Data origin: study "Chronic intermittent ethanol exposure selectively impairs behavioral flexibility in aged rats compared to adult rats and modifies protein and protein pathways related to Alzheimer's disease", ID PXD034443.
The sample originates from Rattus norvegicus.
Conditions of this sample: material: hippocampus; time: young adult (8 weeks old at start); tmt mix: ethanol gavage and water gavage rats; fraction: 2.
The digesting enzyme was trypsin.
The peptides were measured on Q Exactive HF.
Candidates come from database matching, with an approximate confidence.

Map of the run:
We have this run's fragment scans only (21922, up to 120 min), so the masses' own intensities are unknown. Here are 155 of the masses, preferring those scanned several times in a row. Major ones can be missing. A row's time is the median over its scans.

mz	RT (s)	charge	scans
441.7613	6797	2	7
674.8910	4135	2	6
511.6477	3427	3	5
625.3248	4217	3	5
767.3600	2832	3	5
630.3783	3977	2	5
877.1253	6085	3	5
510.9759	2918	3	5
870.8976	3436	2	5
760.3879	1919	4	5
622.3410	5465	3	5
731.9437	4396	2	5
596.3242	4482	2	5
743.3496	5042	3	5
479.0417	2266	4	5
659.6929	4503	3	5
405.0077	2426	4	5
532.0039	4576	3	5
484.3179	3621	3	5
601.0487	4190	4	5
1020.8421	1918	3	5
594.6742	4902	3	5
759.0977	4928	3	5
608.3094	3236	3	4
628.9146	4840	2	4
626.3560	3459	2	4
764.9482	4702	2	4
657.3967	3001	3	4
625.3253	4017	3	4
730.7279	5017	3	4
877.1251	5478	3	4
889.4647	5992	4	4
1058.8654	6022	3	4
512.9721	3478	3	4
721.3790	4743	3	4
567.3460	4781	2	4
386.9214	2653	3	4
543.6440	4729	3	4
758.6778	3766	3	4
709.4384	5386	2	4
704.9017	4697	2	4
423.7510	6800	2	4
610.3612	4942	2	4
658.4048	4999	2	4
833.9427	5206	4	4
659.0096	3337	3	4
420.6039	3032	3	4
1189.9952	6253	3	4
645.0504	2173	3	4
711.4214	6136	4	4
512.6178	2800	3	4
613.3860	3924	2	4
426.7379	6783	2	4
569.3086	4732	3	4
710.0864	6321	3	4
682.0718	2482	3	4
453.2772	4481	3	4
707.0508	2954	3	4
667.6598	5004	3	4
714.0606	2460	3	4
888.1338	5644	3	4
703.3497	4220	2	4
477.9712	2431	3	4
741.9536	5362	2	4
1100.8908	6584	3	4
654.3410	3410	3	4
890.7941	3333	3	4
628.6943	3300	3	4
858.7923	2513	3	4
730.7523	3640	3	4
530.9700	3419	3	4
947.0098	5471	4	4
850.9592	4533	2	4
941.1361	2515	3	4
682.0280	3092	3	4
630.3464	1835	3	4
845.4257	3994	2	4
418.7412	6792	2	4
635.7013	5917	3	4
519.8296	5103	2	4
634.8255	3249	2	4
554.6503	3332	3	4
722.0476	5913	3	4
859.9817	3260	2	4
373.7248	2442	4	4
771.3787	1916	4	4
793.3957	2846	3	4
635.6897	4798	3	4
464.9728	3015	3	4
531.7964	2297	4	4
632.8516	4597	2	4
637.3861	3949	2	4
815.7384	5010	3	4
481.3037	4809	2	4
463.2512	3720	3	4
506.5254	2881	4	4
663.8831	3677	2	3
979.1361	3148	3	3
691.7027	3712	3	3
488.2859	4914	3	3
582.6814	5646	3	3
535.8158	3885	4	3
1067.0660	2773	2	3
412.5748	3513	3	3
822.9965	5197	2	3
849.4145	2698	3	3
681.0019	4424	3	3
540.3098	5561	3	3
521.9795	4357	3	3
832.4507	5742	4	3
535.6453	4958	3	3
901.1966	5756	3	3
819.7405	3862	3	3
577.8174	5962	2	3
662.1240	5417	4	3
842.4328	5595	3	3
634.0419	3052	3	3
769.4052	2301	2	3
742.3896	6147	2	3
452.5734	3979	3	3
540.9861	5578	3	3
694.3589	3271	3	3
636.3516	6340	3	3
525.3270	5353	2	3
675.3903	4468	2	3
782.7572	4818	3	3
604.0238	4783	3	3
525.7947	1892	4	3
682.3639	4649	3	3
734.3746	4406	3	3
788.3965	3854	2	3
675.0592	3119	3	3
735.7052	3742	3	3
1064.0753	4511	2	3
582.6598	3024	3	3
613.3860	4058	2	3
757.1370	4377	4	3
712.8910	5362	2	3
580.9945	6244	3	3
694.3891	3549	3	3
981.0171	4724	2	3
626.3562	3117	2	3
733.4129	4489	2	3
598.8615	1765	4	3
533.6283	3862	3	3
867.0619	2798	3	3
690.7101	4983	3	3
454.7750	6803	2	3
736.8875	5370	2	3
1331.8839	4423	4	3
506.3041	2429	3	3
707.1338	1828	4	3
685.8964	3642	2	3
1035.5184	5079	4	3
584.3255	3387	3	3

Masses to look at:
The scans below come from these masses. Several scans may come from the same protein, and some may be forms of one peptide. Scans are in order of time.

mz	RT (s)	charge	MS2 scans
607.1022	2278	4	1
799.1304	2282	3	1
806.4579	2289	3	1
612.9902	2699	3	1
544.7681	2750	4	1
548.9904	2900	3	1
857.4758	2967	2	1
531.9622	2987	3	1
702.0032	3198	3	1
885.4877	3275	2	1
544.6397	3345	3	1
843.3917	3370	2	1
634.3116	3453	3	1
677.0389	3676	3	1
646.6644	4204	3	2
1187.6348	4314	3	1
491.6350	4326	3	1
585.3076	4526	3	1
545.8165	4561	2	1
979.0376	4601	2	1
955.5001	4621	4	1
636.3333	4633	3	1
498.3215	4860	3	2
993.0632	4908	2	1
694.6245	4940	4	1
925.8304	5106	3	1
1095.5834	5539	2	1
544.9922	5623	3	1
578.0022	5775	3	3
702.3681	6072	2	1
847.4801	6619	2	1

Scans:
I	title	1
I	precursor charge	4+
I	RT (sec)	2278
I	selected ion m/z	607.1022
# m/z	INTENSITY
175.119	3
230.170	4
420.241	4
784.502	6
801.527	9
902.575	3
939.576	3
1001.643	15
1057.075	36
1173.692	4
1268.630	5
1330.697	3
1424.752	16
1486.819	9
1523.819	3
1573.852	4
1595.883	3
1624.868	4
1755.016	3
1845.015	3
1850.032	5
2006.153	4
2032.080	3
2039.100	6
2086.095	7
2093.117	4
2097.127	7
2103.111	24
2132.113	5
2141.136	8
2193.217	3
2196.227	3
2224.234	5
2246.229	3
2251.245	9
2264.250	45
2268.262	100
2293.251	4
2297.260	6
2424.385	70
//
Likeliest peptide: (+304.21)-DK(+304.21)SPSEGDVTPPK(+304.21)R, 99%
Source protein: CRACD like (Cracdl, A0A8I6AQQ3)
Fragment annotation: b_8 (1424.752); y_6 (1001.643); y_4 (801.527); y_11 (1486.819); y_4-NH3 (784.502); y_8 (1173.692); y_13 (2006.153); b_10 (1624.868); y_12 (1573.852); b_1 (420.241); b_3 (939.576); y_1 (175.119); b_9 (1523.819); y_5 (902.575)

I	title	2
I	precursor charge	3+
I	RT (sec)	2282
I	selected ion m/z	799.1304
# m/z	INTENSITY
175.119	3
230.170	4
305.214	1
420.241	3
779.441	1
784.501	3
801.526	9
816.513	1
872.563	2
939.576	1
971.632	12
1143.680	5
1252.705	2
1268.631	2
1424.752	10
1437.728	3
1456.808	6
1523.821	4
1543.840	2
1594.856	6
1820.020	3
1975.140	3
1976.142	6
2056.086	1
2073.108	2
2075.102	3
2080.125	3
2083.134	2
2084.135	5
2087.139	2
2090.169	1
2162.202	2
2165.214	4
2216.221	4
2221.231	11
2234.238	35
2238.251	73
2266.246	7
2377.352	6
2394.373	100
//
Likeliest peptide: (+304.21)-DK(+304.21)SPSEGDVAPPK(+304.21)R, 99%
Source protein: CRACD like (Cracdl, A0A8I6AQQ3)
Fragment annotation: y_6 (971.632); b_8 (1424.752); y_4 (801.526); y_11 (1456.808); b_10 (1594.856); y_13 (1976.142); y_8 (1143.680); b_9 (1523.821); y_4-NH3 (784.501); b_1 (420.241); y_1 (175.119); y_5 (872.563); y_12 (1543.840); b_6 (1252.705); b_3 (939.576); tag ion (305.214)

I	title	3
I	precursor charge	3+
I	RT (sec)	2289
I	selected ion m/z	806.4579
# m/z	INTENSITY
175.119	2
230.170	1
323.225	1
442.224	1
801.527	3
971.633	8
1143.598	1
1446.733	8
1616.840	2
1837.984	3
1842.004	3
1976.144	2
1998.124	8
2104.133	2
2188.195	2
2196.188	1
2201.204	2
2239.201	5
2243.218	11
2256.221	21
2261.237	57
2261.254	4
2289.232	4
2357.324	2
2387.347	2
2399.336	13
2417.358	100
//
Likeliest peptide: (+304.21)-DK(+304.21)SPSEGDVAPPK(+304.21)R + a sodium ion in place of a proton (+21.982 Da) (site open), 40%
Source protein: CRACD like (Cracdl, A0A8I6AQQ3), if the peptide is right
Fragment annotation: p (2417.358); b_8 (1446.733); y_6 (971.633); y_4 (801.527); y_1 (175.119); b_10 (1616.840); y_13 (1976.144); b_1 (442.224)

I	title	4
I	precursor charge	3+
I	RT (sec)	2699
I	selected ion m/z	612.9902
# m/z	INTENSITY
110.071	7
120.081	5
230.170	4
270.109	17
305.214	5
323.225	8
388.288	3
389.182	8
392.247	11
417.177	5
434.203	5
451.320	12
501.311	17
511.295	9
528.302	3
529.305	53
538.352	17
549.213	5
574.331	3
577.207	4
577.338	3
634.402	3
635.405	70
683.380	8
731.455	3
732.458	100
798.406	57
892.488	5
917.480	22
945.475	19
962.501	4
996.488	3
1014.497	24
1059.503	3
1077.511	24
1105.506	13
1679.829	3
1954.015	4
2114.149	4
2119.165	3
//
Likeliest peptide: (+304.21)-SHPGDFC(+57.02)PPSK(+304.21), 99%
Source protein: Microtubule-associated serine/threonine-protein kinase 1 (Mast1, Q810W7)
Fragment annotation: y_4 (732.458); y_3 (635.405); b_5 (798.406); b_2 (529.305); a_7 (1077.511); a_6 (917.480); b_6 (945.475); int PGD (270.109); y_2 (538.352); a_2 (501.311); b_7 (1105.506); y_1 (451.320); b_1 (392.247); b_2-H2O (511.295); b_4 (683.380); H immonium (110.071); int PGDF (417.177); tag ion (305.214); F immonium (120.081); y_5 (892.488); int PGDFC(+57.02) (577.207)

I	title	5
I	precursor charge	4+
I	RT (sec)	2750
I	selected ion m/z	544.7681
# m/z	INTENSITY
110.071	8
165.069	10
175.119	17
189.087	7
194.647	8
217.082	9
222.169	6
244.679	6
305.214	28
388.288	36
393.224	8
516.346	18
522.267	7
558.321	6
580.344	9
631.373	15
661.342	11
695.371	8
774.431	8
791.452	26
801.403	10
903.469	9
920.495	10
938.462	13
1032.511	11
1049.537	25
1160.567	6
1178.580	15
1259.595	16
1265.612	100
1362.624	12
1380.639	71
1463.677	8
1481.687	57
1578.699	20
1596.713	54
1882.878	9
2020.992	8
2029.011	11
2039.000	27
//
Likeliest peptide: M(+15.99)K(+304.21)DTDSEEEIREAFR, 99%
Source protein: Calmodulin-1 (Calm1, P0DP29) (or a close relative)
Fragment annotation: y_10 (1265.612); y_11 (1380.639); y_12 (1481.687); y_13 (1596.713); tag ion (305.214); y_6 (791.452); y_8 (1049.537); y_13-H2O (1578.699); b_2-CH4SO (516.346); y_1 (175.119); y_9 (1178.580); b_3-CH4SO (631.373); y_11-H2O (1362.624); y_14 (2029.011); y_5-NH3 (661.342); y_8-NH3 (1032.511); y_7 (920.495); b_2 (580.344); int DT (217.082); y_7-NH3 (903.469); b_3 (695.371); y_12-H2O (1463.677); y_6-NH3 (774.431); y_3 (393.224); int DT-CO (189.087); y_4 (522.267); y_9-H2O (1160.567)

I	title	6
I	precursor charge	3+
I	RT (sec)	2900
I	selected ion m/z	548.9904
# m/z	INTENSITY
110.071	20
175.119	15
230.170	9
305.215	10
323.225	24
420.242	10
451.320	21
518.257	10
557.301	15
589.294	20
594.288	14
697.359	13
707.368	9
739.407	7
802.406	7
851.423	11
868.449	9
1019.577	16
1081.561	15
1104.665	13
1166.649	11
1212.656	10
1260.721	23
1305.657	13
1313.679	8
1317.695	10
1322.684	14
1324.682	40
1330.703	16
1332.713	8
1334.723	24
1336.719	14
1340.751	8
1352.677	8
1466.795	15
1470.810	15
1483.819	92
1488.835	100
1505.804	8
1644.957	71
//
Likeliest peptide: (+304.21)-YRDEVNLK(+304.21), 90%
Source protein: Dishevelled associated activator of morphogenesis 2 (Daam2, A0A0G2K988)
Fragment annotation: p (1644.957); y_1 (451.320); b_6 (1081.561); b_4-NH3 (851.423); tag ion (305.215); b_4 (868.449); b_3 (739.407)

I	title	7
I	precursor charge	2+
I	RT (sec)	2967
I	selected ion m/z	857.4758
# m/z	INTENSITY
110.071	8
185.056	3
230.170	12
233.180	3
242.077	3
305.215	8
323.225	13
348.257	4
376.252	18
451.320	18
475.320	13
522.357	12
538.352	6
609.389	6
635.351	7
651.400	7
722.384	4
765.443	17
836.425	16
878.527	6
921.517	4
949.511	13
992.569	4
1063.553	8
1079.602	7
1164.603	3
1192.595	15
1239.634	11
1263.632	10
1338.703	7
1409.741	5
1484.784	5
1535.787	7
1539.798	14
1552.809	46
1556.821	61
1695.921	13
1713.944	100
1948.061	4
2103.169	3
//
Likeliest peptide: (+304.21)-AVC(+57.02)SNINEAK(+304.21), 99%
Source protein: Phosphatidylinositol-3,4,5-trisphosphate-dependent Rac exchange factor 2 (Prex2, A0ABK0L6V7)
Fragment annotation: p (1713.944); y_1 (451.320); b_1 (376.252); y_4 (765.443); b_5 (836.425); b_8 (1192.595); b_2 (475.320); b_6 (949.511); y_2 (522.357); y_8 (1239.634); b_9 (1263.632); b_7 (1063.553); tag ion (305.215); b_3 (635.351); y_3 (651.400); y_7 (1079.602); y_9 (1338.703); y_5 (878.527); y_6 (992.569); a_1 (348.257); a_6 (921.517); b_4 (722.384); a_8 (1164.603)

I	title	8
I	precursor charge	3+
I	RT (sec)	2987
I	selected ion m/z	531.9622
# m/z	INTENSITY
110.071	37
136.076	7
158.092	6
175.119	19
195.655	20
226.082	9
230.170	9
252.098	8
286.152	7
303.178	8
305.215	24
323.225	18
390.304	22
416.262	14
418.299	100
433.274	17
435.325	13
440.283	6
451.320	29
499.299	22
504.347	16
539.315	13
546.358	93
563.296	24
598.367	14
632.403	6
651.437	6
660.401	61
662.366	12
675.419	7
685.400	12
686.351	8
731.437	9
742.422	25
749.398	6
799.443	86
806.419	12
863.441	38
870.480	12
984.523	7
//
Likeliest peptide: (+304.21)-IQNAGGSVM(+15.99)IQR, 99%
Source protein: Protein phosphatase 1B (Ppm1b, P35815) (or a close relative)
Fragment annotation: b_1 (418.299); b_2 (546.358); y_8-CH4SO (799.443); b_3 (660.401); y_8 (863.441); y_7-CH4SO (742.422); y_4 (563.296); tag ion (305.215); y_4-CH4SO (499.299); a_1 (390.304); y_1 (175.119); y_5-CH4SO (598.367); y_3 (416.262); y_7 (806.419); y_5 (662.366); y_9-CH4SO (870.480); y_6-CH4SO (685.400); b_4 (731.437); y_2 (303.178); y_2-NH3 (286.152); y_10-CH4SO (984.523); y_6 (749.398); a_3 (632.403); y_1-NH3 (158.092)

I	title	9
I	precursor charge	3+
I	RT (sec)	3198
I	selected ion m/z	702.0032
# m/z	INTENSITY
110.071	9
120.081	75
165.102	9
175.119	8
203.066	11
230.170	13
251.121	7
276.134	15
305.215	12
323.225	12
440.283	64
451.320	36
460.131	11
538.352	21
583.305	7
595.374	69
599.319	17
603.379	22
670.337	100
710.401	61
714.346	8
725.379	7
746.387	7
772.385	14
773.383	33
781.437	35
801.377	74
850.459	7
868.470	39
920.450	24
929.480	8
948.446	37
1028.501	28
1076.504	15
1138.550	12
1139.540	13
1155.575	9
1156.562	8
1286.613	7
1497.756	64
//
Likeliest peptide: (+304.21)-SDYMFQC(+57.02)SADGSK(+304.21), 99%
Source protein: Glutathione synthetase (Gss, P46413)
Fragment annotation: b_3 (670.337); F immonium (120.081); b_4 (801.377); y_3 (595.374); y_4 (710.401); y_6 (868.470); b_5 (948.446); y_1 (451.320); y_5 (781.437); a_4 (773.383); y_7 (1028.501); a_5 (920.450); y_2 (538.352); b_6 (1076.504); int FQ (276.134); y_8-NH3 (1139.540); tag ion (305.215); y_8-H2O (1138.550); y_8 (1156.562); y_9-NH3 (1286.613); y_6-H2O (850.459)

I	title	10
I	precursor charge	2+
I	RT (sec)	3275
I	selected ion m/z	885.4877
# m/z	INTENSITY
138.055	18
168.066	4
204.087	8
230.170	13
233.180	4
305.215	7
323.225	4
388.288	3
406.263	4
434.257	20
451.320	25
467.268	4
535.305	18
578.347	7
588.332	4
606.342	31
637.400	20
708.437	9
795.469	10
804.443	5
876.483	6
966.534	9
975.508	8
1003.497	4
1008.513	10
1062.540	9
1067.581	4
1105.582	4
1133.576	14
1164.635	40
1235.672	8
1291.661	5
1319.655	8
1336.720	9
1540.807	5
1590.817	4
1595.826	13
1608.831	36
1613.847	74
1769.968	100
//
Likeliest peptide: (+304.21)-ETAPTGNSAWK(+304.21), 99%
Source protein: CRACD like (Cracdl, A0A8I6AQQ3)
Fragment annotation: p (1769.968); y_8 (1164.635); b_3 (606.342); y_1 (451.320); y_2 (637.400); b_1 (434.257); b_2 (535.305); b_9 (1133.576); y_4 (795.469); y_3 (708.437); y_10 (1336.720); y_6 (966.534); b_8 (1062.540); y_9 (1235.672); b_10 (1319.655); b_7 (975.508); tag ion (305.215); a_3 (578.347); p-H2O++ (876.483); b_5 (804.443); a_10 (1291.661); b_3-H2O (588.332); a_9 (1105.582); a_1 (406.263); y_7 (1067.581)

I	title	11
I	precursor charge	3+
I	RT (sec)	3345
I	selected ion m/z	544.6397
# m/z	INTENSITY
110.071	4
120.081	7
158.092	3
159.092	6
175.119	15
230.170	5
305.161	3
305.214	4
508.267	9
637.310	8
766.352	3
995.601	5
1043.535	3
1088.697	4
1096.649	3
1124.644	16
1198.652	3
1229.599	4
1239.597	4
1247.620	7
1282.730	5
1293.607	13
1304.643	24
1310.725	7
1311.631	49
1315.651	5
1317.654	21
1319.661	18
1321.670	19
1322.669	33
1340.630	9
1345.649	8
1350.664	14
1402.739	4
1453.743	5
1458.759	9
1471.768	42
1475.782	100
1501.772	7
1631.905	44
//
Likeliest peptide: (+304.21)-EK(+304.21)EEWFR, 99%
Source protein: Testis expressed 2 (Tex2, G3V9L1)
Fragment annotation: p (1631.905); b_4 (1124.644); y_1 (175.119); y_3 (508.267); y_4 (637.310); b_5 (1310.725); F immonium (120.081); W immonium (159.092); b_3 (995.601); a_5 (1282.730); tag ion (305.214); y_2-NH3 (305.161); y_1-NH3 (158.092); a_4 (1096.649); y_6 (1198.652); y_5 (766.352)

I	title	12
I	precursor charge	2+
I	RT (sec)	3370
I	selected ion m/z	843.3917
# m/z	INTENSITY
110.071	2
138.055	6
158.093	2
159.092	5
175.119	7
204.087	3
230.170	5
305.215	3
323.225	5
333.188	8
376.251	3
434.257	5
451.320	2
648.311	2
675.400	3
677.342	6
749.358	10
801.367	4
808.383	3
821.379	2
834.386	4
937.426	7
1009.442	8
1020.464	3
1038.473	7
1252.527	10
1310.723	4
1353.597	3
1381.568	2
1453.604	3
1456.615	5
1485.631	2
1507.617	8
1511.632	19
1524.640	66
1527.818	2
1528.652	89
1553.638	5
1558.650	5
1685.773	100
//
Likeliest peptide: (+304.21)-ENEMETWEASR, 99%
Source protein: Phosphatidylinositol-3,4,5-trisphosphate-dependent Rac exchange factor 2 (Prex2, A0ABK0L6V7)
Fragment annotation: p (1685.773); y_10 (1252.527); y_6 (749.358); y_8 (1009.442); y_3 (333.188); y_1 (175.119); b_6 (1038.473); b_5 (937.426); b_3 (677.342); W immonium (159.092); b_1 (434.257); p-H2O++ (834.386); b_4 (808.383); tag ion (305.215); b_6-H2O (1020.464); b_8 (1353.597); y_5 (648.311); y_1-NH3 (158.093)

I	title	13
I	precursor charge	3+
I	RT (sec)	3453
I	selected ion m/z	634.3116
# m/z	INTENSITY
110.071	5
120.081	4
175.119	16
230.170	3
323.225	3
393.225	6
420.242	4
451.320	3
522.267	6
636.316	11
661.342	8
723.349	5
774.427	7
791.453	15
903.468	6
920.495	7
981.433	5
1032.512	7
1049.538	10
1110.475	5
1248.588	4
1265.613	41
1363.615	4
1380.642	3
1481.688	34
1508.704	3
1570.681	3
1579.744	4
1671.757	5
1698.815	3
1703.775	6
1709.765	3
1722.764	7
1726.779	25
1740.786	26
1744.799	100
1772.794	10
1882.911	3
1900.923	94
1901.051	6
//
Compared with scan 5, this peptide measures about 275.13 Da lighter. Shared peaks include that scan's y_3, y_4, y_6, y_7, y_8, y_10, y_11 and y_12. Moved by the same mass: scan 5's b_3 to 420.242 (b_1 here).
Likeliest peptide: (+304.21)-DTDSEEEIREAFR, 99%
Source protein: Calmodulin-1 (Calm1, P0DP29) (or a close relative)
Fragment annotation: p (1900.923); y_10 (1265.613); y_12 (1481.688); y_1 (175.119); y_6 (791.453); b_3 (636.316); y_8 (1049.538); y_5-NH3 (661.342); y_6-NH3 (774.427); y_7 (920.495); y_8-NH3 (1032.512); y_7-NH3 (903.468); y_3 (393.225); y_4 (522.267); b_7 (1110.475); b_4 (723.349); b_6 (981.433); y_10-NH3 (1248.588); b_11 (1579.744); F immonium (120.081); b_1 (420.242); y_11-NH3 (1363.615); y_11 (1380.642); b_10 (1508.704)

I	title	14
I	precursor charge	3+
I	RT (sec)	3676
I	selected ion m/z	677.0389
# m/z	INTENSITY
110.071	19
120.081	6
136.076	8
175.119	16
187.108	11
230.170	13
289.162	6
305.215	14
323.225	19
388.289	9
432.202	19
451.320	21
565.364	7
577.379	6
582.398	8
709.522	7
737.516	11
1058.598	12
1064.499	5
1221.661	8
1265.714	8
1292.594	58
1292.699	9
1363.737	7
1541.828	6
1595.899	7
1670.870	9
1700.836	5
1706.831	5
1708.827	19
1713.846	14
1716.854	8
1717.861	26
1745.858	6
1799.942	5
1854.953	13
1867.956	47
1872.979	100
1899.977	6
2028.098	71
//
Likeliest peptide: (+304.21)-K(+304.21)PMEGNFEEIAR, 99%
Source protein: DNA damage-binding protein 1 (Ddb1, Q9ESW0)
Fragment annotation: y_11 (1292.594); y_1 (175.119); tag ion (305.215); b_1 (737.516); b_9 (1670.870); b_6 (1265.714); a_1 (709.522); F immonium (120.081); b_8 (1541.828); y_9 (1064.499)

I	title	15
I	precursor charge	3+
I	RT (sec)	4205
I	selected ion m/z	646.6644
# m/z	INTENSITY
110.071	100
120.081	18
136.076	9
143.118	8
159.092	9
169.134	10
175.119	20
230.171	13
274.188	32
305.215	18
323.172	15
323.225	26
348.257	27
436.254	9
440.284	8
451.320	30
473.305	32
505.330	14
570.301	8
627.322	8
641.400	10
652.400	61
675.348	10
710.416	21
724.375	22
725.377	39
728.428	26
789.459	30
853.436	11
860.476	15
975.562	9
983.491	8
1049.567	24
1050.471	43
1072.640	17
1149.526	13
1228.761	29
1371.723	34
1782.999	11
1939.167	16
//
Likeliest peptide: (+304.21)-SLFHVSMEESPDVR as its M+1 isotope, 80%
Source protein: CRACD like (Cracdl, A0A8I6AQQ3), if the peptide is right
Fragment annotation: H immonium (110.071); b_3 (652.400); y_2 (274.188); b_4 (789.459); y_1 (175.119); F immonium (120.081); tag ion (305.215); b_2 (505.330); b_6 (975.562)

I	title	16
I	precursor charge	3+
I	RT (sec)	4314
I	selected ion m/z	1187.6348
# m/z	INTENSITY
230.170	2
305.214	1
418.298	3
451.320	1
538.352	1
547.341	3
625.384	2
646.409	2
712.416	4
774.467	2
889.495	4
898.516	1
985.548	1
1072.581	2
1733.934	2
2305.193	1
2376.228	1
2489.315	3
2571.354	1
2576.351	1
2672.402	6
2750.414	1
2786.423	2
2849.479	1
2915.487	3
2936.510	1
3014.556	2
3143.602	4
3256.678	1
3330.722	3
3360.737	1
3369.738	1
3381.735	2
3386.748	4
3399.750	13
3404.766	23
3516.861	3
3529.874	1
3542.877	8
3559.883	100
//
Likeliest peptide: (+304.21)-IEVQDTSGGTTALRPSASTQALSSSVSSSK(+304.21), 99%
Source protein: DNA damage-binding protein 1 (Ddb1, Q9ESW0)
Fragment annotation: y_25 (2672.402); b_5 (889.495); y_29 (3143.602); y_4 (712.416); b_1 (418.298); b_2 (547.341); y_27 (2915.487); b_22 (2489.315); y_8 (1072.581); y_28 (3014.556); b_3 (646.409); b_14 (1733.934); y_3 (625.384); b_4 (774.467); b_20 (2305.193); b_25 (2750.414); y_1 (451.320); b_26 (2849.479); y_2 (538.352); y_24 (2571.354); y_7 (985.548); tag ion (305.214); b_21 (2376.228); b_23 (2576.351); y_6 (898.516); b_27 (2936.510)

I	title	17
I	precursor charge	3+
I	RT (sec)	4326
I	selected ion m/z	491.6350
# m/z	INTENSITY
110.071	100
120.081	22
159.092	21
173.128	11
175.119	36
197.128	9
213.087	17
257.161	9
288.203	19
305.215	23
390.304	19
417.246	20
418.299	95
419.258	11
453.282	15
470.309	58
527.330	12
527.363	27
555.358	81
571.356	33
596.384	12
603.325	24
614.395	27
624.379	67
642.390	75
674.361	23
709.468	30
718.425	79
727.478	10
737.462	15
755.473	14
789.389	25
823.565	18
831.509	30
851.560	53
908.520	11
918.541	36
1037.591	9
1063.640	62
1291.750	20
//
Likeliest peptide: (+304.21)-LHSLFTPVVR, 99%
Source protein: Phosphatidylinositol-3,4,5-trisphosphate-dependent Rac exchange factor 2 (Prex2, A0ABK0L6V7)
Fragment annotation: H immonium (110.071); b_1 (418.299); b_2 (555.358); y_6 (718.425); b_3 (642.390); b_3-H2O (624.379); y_4 (470.309); y_1 (175.119); y_8 (918.541); y_5 (571.356); y_7 (831.509); a_2 (527.363); a_3 (614.395); tag ion (305.215); F immonium (120.081); a_1 (390.304); b_4-H2O (737.462); y_4-NH3 (453.282); b_4 (755.473); a_4 (727.478); int PV (197.128); y_9-H2O (1037.591); y_2-NH3 (257.161)

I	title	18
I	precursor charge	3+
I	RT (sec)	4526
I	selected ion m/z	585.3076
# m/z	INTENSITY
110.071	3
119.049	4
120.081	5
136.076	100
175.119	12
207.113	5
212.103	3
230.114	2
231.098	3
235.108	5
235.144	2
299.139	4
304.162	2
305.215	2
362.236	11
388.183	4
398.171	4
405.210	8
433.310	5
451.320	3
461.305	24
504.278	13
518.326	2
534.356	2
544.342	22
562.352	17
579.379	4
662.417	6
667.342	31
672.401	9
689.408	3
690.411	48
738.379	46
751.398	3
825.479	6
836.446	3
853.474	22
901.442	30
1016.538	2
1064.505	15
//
Likeliest peptide: (+304.21)-GVTQYYAYVTER, 99%
Source protein: Probable ATP-dependent RNA helicase DDX6 (Ddx6, D3ZD73)
Fragment annotation: Y immonium (136.076); b_4 (690.411); y_6 (738.379); y_5 (667.342); y_7 (901.442); b_2 (461.305); b_3-H2O (544.342); b_5 (853.474); b_3 (562.352); y_8 (1064.505); y_4 (504.278); y_1 (175.119); b_1 (362.236); b_4-H2O (672.401); y_3 (405.210); a_4 (662.417); a_5 (825.479); int YA-CO (207.113); int YA (235.108); a_2 (433.310); y_3-NH3 (388.183); int YYA (398.171); b_5-NH3 (836.446); int TQ-H2O (212.103); int TE (231.098); int TQ (230.114); b_6 (1016.538); a_3 (534.356); tag ion (305.215); y_2 (304.162)

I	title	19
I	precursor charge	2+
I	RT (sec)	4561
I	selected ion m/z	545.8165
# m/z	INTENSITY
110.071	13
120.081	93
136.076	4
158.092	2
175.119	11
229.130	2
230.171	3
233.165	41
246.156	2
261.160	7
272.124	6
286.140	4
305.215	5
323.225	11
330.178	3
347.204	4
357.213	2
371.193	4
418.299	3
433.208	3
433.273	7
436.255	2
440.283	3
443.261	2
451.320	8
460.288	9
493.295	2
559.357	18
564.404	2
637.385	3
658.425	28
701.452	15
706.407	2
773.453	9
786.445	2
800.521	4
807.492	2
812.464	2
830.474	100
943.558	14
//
Likeliest peptide: FLGDVVLTAR, 99%
Source protein: Carbonyl reductase [NADPH] 1 (Cbr1, P47727)
Fragment annotation: y_8 (830.474); F immonium (120.081); a_2 (233.165); y_6 (658.425); y_5 (559.357); y_9 (943.558); y_1 (175.119); y_7 (773.453); y_4 (460.288); b_2 (261.160); int GDV (272.124); int GDVV (371.193); y_3 (347.204); int LGD (286.140); b_4 (433.208); y_3-NH3 (330.178); y_1-NH3 (158.092); y_8-H2O (812.464); y_2-NH3 (229.130); y_4-NH3 (443.261); y_2 (246.156)

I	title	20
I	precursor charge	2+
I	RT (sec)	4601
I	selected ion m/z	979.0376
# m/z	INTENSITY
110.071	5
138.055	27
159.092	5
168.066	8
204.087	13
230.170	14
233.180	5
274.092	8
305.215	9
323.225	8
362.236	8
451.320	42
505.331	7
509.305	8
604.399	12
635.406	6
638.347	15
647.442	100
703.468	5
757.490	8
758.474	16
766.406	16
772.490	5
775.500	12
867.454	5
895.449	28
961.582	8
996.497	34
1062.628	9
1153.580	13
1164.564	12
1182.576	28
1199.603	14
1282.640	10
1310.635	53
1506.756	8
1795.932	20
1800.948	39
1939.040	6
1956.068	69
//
Likeliest peptide: (+304.21)-GFEQETWQPVK(+304.21), 99%
Source protein: Calcium dependent secretion activator 2 (Cadps2, A0A8I6GDI0)
Fragment annotation: y_3 (647.442); b_8 (1310.635); y_1 (451.320); b_6 (996.497); b_7 (1182.576); b_5 (895.449); y_4-NH3 (758.474); b_4 (766.406); b_3 (638.347); b_7-H2O (1164.564); y_4 (775.500); a_8 (1282.640); tag ion (305.215); y_6 (1062.628); y_5 (961.582); b_2 (509.305); y_4-H2O (757.490); b_10 (1506.756); b_1 (362.236); a_5 (867.454); W immonium (159.092)

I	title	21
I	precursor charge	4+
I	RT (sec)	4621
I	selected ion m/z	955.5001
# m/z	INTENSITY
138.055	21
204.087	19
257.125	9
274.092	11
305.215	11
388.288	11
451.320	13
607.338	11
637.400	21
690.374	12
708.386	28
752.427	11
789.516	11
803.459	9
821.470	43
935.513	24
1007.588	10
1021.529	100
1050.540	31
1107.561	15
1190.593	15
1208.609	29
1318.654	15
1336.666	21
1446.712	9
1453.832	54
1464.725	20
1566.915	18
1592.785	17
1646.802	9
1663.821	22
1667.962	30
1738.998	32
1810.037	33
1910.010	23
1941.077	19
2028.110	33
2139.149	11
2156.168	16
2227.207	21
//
Likeliest peptide: (+304.21)-NTSTINN(+0.98)GTQQQAQSMAATIK(+304.21)PGDDWK(+304.21), 99%
Source protein: Probable ATP-dependent RNA helicase DDX6 (Ddx6, D3ZD73)
Fragment annotation: y_6 (1021.529); y_7 (1453.832); b_5 (821.470); y_13 (2028.110); y_11 (1810.037); y_10 (1738.998); b_7 (1050.540); y_9 (1667.962); b_9 (1208.609); b_4 (708.386); b_6 (935.513); b_13 (1663.821); y_15 (2227.207); y_2 (637.400); b_10 (1336.666); b_11 (1464.725); y_12 (1941.077); y_8 (1566.915); b_12 (1592.785); y_14 (2156.168); b_8 (1107.561); b_10-H2O (1318.654); b_9-H2O (1190.593); y_1 (451.320); b_4-H2O (690.374); y_14-NH3 (2139.149); y_3 (752.427); tag ion (305.215); b_3 (607.338); int QQ (257.125); b_5-H2O (803.459); b_13-NH3 (1646.802); b_11-H2O (1446.712)

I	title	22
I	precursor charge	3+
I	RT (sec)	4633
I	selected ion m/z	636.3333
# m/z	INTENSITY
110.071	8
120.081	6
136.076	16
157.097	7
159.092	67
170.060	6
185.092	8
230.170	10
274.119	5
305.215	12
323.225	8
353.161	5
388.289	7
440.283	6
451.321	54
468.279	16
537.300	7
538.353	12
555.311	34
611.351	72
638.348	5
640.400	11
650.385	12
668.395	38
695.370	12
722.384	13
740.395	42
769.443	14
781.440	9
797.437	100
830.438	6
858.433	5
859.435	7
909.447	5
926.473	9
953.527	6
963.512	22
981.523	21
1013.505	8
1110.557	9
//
Likeliest peptide: (+304.21)-YSIEPSWEC(+57.02)K(+304.21), 99%
Source protein: Neuropilin and tolloid-like protein 1 (Neto1, D4AAD6)
Fragment annotation: b_4 (797.437); y_2 (611.351); W immonium (159.092); y_1 (451.321); y_3 (740.395); b_3 (668.395); b_2 (555.311); b_6-H2O (963.512); b_6 (981.523); b_1 (468.279); Y immonium (136.076); a_4 (769.443); y_3-H2O (722.384); tag ion (305.215); b_3-H2O (650.385); a_3 (640.400); y_4 (926.473); y_6 (1110.557); int PS (185.092); y_5 (1013.505); int PS-CO (157.097); b_2-H2O (537.300); a_6 (953.527); a_1 (440.283); y_4-NH3 (909.447); int SW (274.119)

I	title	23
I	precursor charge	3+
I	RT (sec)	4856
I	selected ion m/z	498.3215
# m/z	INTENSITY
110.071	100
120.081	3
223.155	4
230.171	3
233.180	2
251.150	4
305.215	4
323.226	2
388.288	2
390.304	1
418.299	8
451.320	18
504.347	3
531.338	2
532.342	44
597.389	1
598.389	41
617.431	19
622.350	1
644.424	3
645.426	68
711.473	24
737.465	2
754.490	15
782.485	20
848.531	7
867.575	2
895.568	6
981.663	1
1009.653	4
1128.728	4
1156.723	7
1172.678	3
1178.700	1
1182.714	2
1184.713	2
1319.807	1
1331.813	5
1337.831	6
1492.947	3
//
Likeliest peptide: (+304.21)-LNLHLFK(+304.21), 75%; alternatively (+304.21)-LNIHIFK(+304.21), 25%
Source protein: Testis expressed 2 (Tex2, G3V9L1)
Fragment annotation for the first candidate: H immonium (110.071); b_3 (645.426); b_2 (532.342); y_2 (598.389); y_3 (711.473); b_4 (782.485); a_3 (617.431); y_1 (451.320); a_4 (754.490); b_1 (418.299); y_4 (848.531); b_5 (895.568); tag ion (305.215); int LH-CO (223.155); int LH (251.150); F immonium (120.081); a_2 (504.347); p (1492.947); a_5 (867.575); a_1 (390.304)

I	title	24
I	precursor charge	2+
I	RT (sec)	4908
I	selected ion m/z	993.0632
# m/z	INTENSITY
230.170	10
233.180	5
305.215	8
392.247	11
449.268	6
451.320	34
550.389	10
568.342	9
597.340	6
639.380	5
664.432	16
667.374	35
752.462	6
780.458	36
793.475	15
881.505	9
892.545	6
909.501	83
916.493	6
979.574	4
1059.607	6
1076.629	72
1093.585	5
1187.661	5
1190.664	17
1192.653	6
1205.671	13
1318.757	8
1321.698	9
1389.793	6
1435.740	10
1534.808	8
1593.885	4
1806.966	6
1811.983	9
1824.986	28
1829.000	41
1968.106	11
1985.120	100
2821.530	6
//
Likeliest peptide: (+304.21)-SGFALEPSVENVK(+304.21), 99%
Source protein: Protein phosphatase 1B (Ppm1b, P35815)
Fragment annotation: p (1985.120); b_6 (909.501); y_7 (1076.629); b_5 (780.458); b_4 (667.374); y_1 (451.320); y_3 (664.432); y_4 (793.475); y_8 (1205.671); b_1 (392.247); y_2 (550.389); b_11 (1435.740); a_3 (568.342); a_6 (881.505); b_10 (1321.698); tag ion (305.215); y_9 (1318.757); b_12 (1534.808); y_10 (1389.793); a_5 (752.462); y_7-NH3 (1059.607); b_2 (449.268); b_9 (1192.653); y_5 (892.545); b_8 (1093.585); y_8-H2O (1187.661); a_4 (639.380); y_6 (979.574); y_12 (1593.885)

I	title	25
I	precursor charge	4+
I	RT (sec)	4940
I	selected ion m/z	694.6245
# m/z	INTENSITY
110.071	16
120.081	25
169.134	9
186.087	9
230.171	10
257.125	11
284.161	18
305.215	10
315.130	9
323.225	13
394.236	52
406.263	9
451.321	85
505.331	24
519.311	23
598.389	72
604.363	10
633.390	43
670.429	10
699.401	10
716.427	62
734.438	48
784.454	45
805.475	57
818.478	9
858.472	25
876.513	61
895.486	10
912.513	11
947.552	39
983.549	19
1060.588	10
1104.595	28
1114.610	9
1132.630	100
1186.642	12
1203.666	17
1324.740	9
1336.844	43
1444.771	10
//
Likeliest peptide: (+304.21)-TVQTAAANAASTAATSAAQN(+0.98)AFK(+304.21), 95%
Source protein: Secretory carrier-associated membrane protein 1 (Scamp1, P56603)
Fragment annotation: b_9 (1132.630); y_1 (451.321); y_2 (598.389); b_4-H2O (716.427); b_6 (876.513); b_5 (805.475); b_4 (734.438); y_4 (784.454); b_3 (633.390); b_7 (947.552); F immonium (120.081); b_2 (505.331); y_6 (983.549); b_10 (1203.666); b_10-NH3 (1186.642); int AAN (257.125); y_5 (912.513); b_13-H2O (1444.771); y_5-NH3 (895.486); tag ion (305.215); b_9-H2O (1114.610); int AN (186.087); int AQN(+0.98) (315.130); b_1 (406.263)

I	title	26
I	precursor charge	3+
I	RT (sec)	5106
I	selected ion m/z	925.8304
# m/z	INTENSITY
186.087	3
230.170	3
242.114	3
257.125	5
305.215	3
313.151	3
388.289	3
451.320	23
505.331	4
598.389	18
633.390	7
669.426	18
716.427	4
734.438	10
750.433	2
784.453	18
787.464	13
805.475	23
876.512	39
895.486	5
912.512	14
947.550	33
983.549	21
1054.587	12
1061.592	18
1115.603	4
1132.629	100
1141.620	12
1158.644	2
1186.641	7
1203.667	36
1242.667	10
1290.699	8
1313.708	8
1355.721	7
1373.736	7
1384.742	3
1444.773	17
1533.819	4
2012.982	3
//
The same neutral mass as scan 25, in a different charge state, but 3 min later. The peaks in common include that scan's b_7, b_9, b_10, y_1, y_2, y_4, y_5 and y_6.
Likeliest peptide: (+304.21)-TVQTAAANAASTAATSAAQN(+0.98)AFK(+304.21), 99%
Source protein: Secretory carrier-associated membrane protein 1 (Scamp1, P56603)
Fragment annotation: b_9 (1132.629); b_6 (876.512); b_10 (1203.667); b_7 (947.550); b_5 (805.475); y_1 (451.320); y_6 (983.549); b_8 (1061.592); y_2 (598.389); y_4 (784.453); y_3 (669.426); b_13-H2O (1444.773); y_5 (912.512); b_5-H2O (787.464); y_7 (1054.587); y_8 (1141.620); y_9 (1242.667); b_4 (734.438); b_11 (1290.699); y_10 (1313.708); b_3 (633.390); b_12-H2O (1373.736); b_10-NH3 (1186.641); y_5-NH3 (895.486); int AAN (257.125); b_4-H2O (716.427); b_9-NH3 (1115.603); b_14 (1533.819); b_2 (505.331); y_11 (1384.742); tag ion (305.215); int AN (186.087)

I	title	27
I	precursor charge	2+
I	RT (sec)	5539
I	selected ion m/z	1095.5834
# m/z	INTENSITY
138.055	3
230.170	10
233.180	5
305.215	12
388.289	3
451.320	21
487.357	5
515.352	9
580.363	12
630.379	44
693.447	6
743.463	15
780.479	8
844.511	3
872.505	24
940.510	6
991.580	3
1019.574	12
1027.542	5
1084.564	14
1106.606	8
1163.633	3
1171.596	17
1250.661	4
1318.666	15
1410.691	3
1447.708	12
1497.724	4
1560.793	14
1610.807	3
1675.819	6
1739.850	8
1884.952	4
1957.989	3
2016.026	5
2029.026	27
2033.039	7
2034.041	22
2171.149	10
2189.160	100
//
Likeliest peptide: (+304.21)-PLDIEFSGSC(+57.02)SLEK(+304.21), 99%
Source protein: NADH dehydrogenase [ubiquinone] 1 alpha subcomplex subunit 10, mitochondrial (Ndufa10, Q561S0)
Fragment annotation: b_3 (630.379); b_5 (872.505); y_1 (451.320); y_8 (1171.596); y_9 (1318.666); b_4 (743.463); y_7 (1084.564); y_11 (1560.793); b_6 (1019.574); y_10 (1447.708); tag ion (305.215); y_2 (580.363); b_2 (515.352); y_4 (780.479); b_7 (1106.606); b_13 (1739.850); y_5 (940.510); y_3 (693.447); y_12 (1675.819); y_6 (1027.542); a_2 (487.357); b_11 (1497.724); b_9 (1250.661); b_8 (1163.633); b_10 (1410.691); a_5 (844.511); a_6 (991.580); b_12 (1610.807)

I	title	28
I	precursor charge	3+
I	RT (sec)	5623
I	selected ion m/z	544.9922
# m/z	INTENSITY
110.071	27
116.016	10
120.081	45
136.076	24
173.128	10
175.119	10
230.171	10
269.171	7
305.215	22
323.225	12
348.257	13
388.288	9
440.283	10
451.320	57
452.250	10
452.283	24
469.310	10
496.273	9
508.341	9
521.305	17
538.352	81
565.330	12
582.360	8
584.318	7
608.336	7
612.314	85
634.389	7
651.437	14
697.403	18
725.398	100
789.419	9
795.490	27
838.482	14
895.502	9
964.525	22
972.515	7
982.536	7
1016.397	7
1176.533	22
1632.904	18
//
Likeliest peptide: (+304.21)-FC(+57.02)LIGSLSK(+304.21), 99%
Source protein: Neuropilin and tolloid-like protein 1 (Neto1, D4AAD6)
Fragment annotation: b_3 (725.398); b_2 (612.314); y_2 (538.352); y_1 (451.320); F immonium (120.081); y_5 (795.490); b_1 (452.283); b_6-H2O (964.525); tag ion (305.215); a_3 (697.403); b_4 (838.482); y_3 (651.437); b_5 (895.502); a_2 (584.318); b_6 (982.536)

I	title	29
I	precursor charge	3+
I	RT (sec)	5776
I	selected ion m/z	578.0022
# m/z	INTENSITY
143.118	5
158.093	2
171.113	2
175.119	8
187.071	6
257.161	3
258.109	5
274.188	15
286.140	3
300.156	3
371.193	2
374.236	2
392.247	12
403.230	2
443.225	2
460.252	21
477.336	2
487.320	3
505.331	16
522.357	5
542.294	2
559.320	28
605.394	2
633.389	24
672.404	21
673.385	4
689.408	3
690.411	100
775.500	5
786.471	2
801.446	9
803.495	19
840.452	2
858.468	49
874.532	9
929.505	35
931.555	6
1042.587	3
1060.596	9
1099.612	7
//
Likeliest peptide: (+304.21)-SLQGLAGEIVGEVR, 99%
Source protein: Regulator of microtubule dynamics protein 3 (Rmdn3, Q66H15)
Fragment annotation: b_4 (690.411); y_8 (858.468); y_9 (929.505); y_5 (559.320); b_3 (633.389); y_6 (672.404); y_4 (460.252); b_5 (803.495); b_2 (505.331); y_2 (274.188); b_1 (392.247); b_8 (1060.596); y_7 (801.446); b_6 (874.532); y_1 (175.119); y_11 (1099.612); int GE (187.071); b_7 (931.555); a_5 (775.500); int AGE (258.109); int GL-CO (143.118); b_4-NH3 (673.385); int VGE (286.140); y_2-NH3 (257.161); int GEI (300.156); b_2-H2O (487.320); y_10 (1042.587); y_4-NH3 (443.225); a_2 (477.336); y_8-H2O (840.452); int GL (171.113); a_3 (605.394); y_1-NH3 (158.093); y_5-NH3 (542.294); y_3 (403.230); b_5-NH3 (786.471); int LAGE (371.193)

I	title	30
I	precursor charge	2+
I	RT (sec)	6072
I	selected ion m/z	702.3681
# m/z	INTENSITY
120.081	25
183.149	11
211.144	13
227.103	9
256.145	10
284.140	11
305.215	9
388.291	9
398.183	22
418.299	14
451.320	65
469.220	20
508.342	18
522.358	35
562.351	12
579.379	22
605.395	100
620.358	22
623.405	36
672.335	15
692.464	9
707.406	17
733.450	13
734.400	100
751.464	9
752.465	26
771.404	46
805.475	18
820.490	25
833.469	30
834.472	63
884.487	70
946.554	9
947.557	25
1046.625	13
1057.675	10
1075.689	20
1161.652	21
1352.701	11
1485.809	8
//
Likeliest peptide: no peptide assigned

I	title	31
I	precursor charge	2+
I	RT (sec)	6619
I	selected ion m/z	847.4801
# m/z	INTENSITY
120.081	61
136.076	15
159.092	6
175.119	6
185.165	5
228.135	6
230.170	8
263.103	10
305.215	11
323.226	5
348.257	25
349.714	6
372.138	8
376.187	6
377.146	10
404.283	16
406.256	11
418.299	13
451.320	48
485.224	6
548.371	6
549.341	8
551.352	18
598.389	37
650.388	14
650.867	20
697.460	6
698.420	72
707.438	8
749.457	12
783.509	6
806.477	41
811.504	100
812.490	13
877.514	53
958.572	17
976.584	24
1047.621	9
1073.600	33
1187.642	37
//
Likeliest peptide: (+304.21)-VFFLFDNLLVY, 99%
Source protein: Phosphatidylinositol-3,4,5-trisphosphate-dependent Rac exchange factor 2 (Prex2, A0ABK0L6V7)
Fragment annotation: b_4 (811.504); b_3 (698.420); F immonium (120.081); b_7 (1187.642); b_6 (1073.600); b_2 (551.352); b_5 (958.572); b_1 (404.283); Y immonium (136.076); tag ion (305.215); int FDN (377.146); int FD (263.103); int NL (228.135); a_4 (783.509); int LFD (376.187)

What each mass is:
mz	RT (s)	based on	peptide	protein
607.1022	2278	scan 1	(+304.21)-DK(+304.21)SPSEGDVTPPK(+304.21)R	Cracdl
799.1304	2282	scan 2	(+304.21)-DK(+304.21)SPSEGDVAPPK(+304.21)R	Cracdl
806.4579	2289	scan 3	(+304.21)-DK(+304.21)SPSEGDVAPPK(+304.21)R, carrying a sodium ion in place of a proton (+21.982 Da) at an undetermined site (only a guess)	Cracdl, if the peptide is right
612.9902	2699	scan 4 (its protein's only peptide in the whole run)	(+304.21)-SHPGDFC(+57.02)PPSK(+304.21)	Mast1 (rests on one peptide)
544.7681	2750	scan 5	M(+15.99)K(+304.21)DTDSEEEIREAFR	Calm1 (or a close relative)
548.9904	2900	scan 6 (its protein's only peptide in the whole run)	(+304.21)-YRDEVNLK(+304.21)	Daam2 (rests on one peptide)
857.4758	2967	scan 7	(+304.21)-AVC(+57.02)SNINEAK(+304.21)	Prex2
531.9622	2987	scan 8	(+304.21)-IQNAGGSVM(+15.99)IQR	Ppm1b (or a close relative)
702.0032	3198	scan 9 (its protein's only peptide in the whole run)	(+304.21)-SDYMFQC(+57.02)SADGSK(+304.21)	Gss (rests on one peptide)
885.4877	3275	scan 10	(+304.21)-ETAPTGNSAWK(+304.21)	Cracdl
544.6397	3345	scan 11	(+304.21)-EK(+304.21)EEWFR	Tex2
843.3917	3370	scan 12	(+304.21)-ENEMETWEASR	Prex2
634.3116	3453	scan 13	(+304.21)-DTDSEEEIREAFR	Calm1 (or a close relative)
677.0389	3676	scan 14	(+304.21)-K(+304.21)PMEGNFEEIAR	Ddb1
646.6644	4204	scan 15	(+304.21)-SLFHVSMEESPDVR as its M+1 isotope (uncertain)	Cracdl, if the peptide is right
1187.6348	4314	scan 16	(+304.21)-IEVQDTSGGTTALRPSASTQALSSSVSSSK(+304.21)	Ddb1
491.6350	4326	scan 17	(+304.21)-LHSLFTPVVR	Prex2
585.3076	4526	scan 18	(+304.21)-GVTQYYAYVTER	Ddx6
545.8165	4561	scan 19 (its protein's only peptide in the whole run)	FLGDVVLTAR	Cbr1 (rests on one peptide)
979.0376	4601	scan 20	(+304.21)-GFEQETWQPVK(+304.21)	Cadps2
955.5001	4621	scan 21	(+304.21)-NTSTINN(+0.98)GTQQQAQSMAATIK(+304.21)PGDDWK(+304.21)	Ddx6
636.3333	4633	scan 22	(+304.21)-YSIEPSWEC(+57.02)K(+304.21)	Neto1
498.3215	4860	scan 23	(+304.21)-LNLHLFK(+304.21) (I or L uncertain)	Tex2
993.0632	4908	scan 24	(+304.21)-SGFALEPSVENVK(+304.21)	Ppm1b
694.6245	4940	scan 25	(+304.21)-TVQTAAANAASTAATSAAQN(+0.98)AFK(+304.21)	Scamp1
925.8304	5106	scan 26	(+304.21)-TVQTAAANAASTAATSAAQN(+0.98)AFK(+304.21)	Scamp1
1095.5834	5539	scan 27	(+304.21)-PLDIEFSGSC(+57.02)SLEK(+304.21)	Ndufa10
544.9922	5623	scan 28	(+304.21)-FC(+57.02)LIGSLSK(+304.21)	Neto1
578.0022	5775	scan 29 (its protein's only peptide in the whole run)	(+304.21)-SLQGLAGEIVGEVR	Rmdn3 (rests on one peptide)
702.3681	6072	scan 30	unknown	-
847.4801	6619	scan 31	(+304.21)-VFFLFDNLLVY	Prex2

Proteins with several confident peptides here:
- Scans 1, 2 and 10: 3 peptides of CRACD like (Cracdl, A0A8I6AQQ3). These scans cover residues 72-82, 511-524 and 574-587 of its 1160 residues. Scans 3 and 15 may belong here too.
- Scans 5 and 13: 2 peptides of Calmodulin-1 (Calm1, P0DP29). These scans cover residues 77-91 of its 149 residues. Each could also come from a close relative.
- Scans 7, 12, 17 and 31: 4 peptides of Phosphatidylinositol-3,4,5-trisphosphate-dependent Rac exchange factor 2 (Prex2, A0ABK0L6V7). These scans cover residues 198-207, 256-266, 481-490 and 1287-1297 of its 1598 residues.
- Scans 8 and 24: 2 peptides of Protein phosphatase 1B (Ppm1b, P35815). These scans cover residues 91-103 and 180-191 of its 390 residues. 1 of the peptides could also come from a close relative.
- Scans 11 and 23: 2 peptides of Testis expressed 2 (Tex2, G3V9L1). These scans cover residues 242-248 and 693-699 of its 1122 residues.
- Scans 14 and 16: 2 peptides of DNA damage-binding protein 1 (Ddb1, Q9ESW0). These scans cover residues 740-769 and 936-947 of its 1140 residues.
- Scans 18 and 21: 2 peptides of Probable ATP-dependent RNA helicase DDX6 (Ddx6, D3ZD73). These scans cover residues 47-73 and 308-319 of its 483 residues.
- Scans 22 and 28: 2 peptides of Neuropilin and tolloid-like protein 1 (Neto1, D4AAD6). These scans cover residues 88-97 and 515-523 of its 533 residues.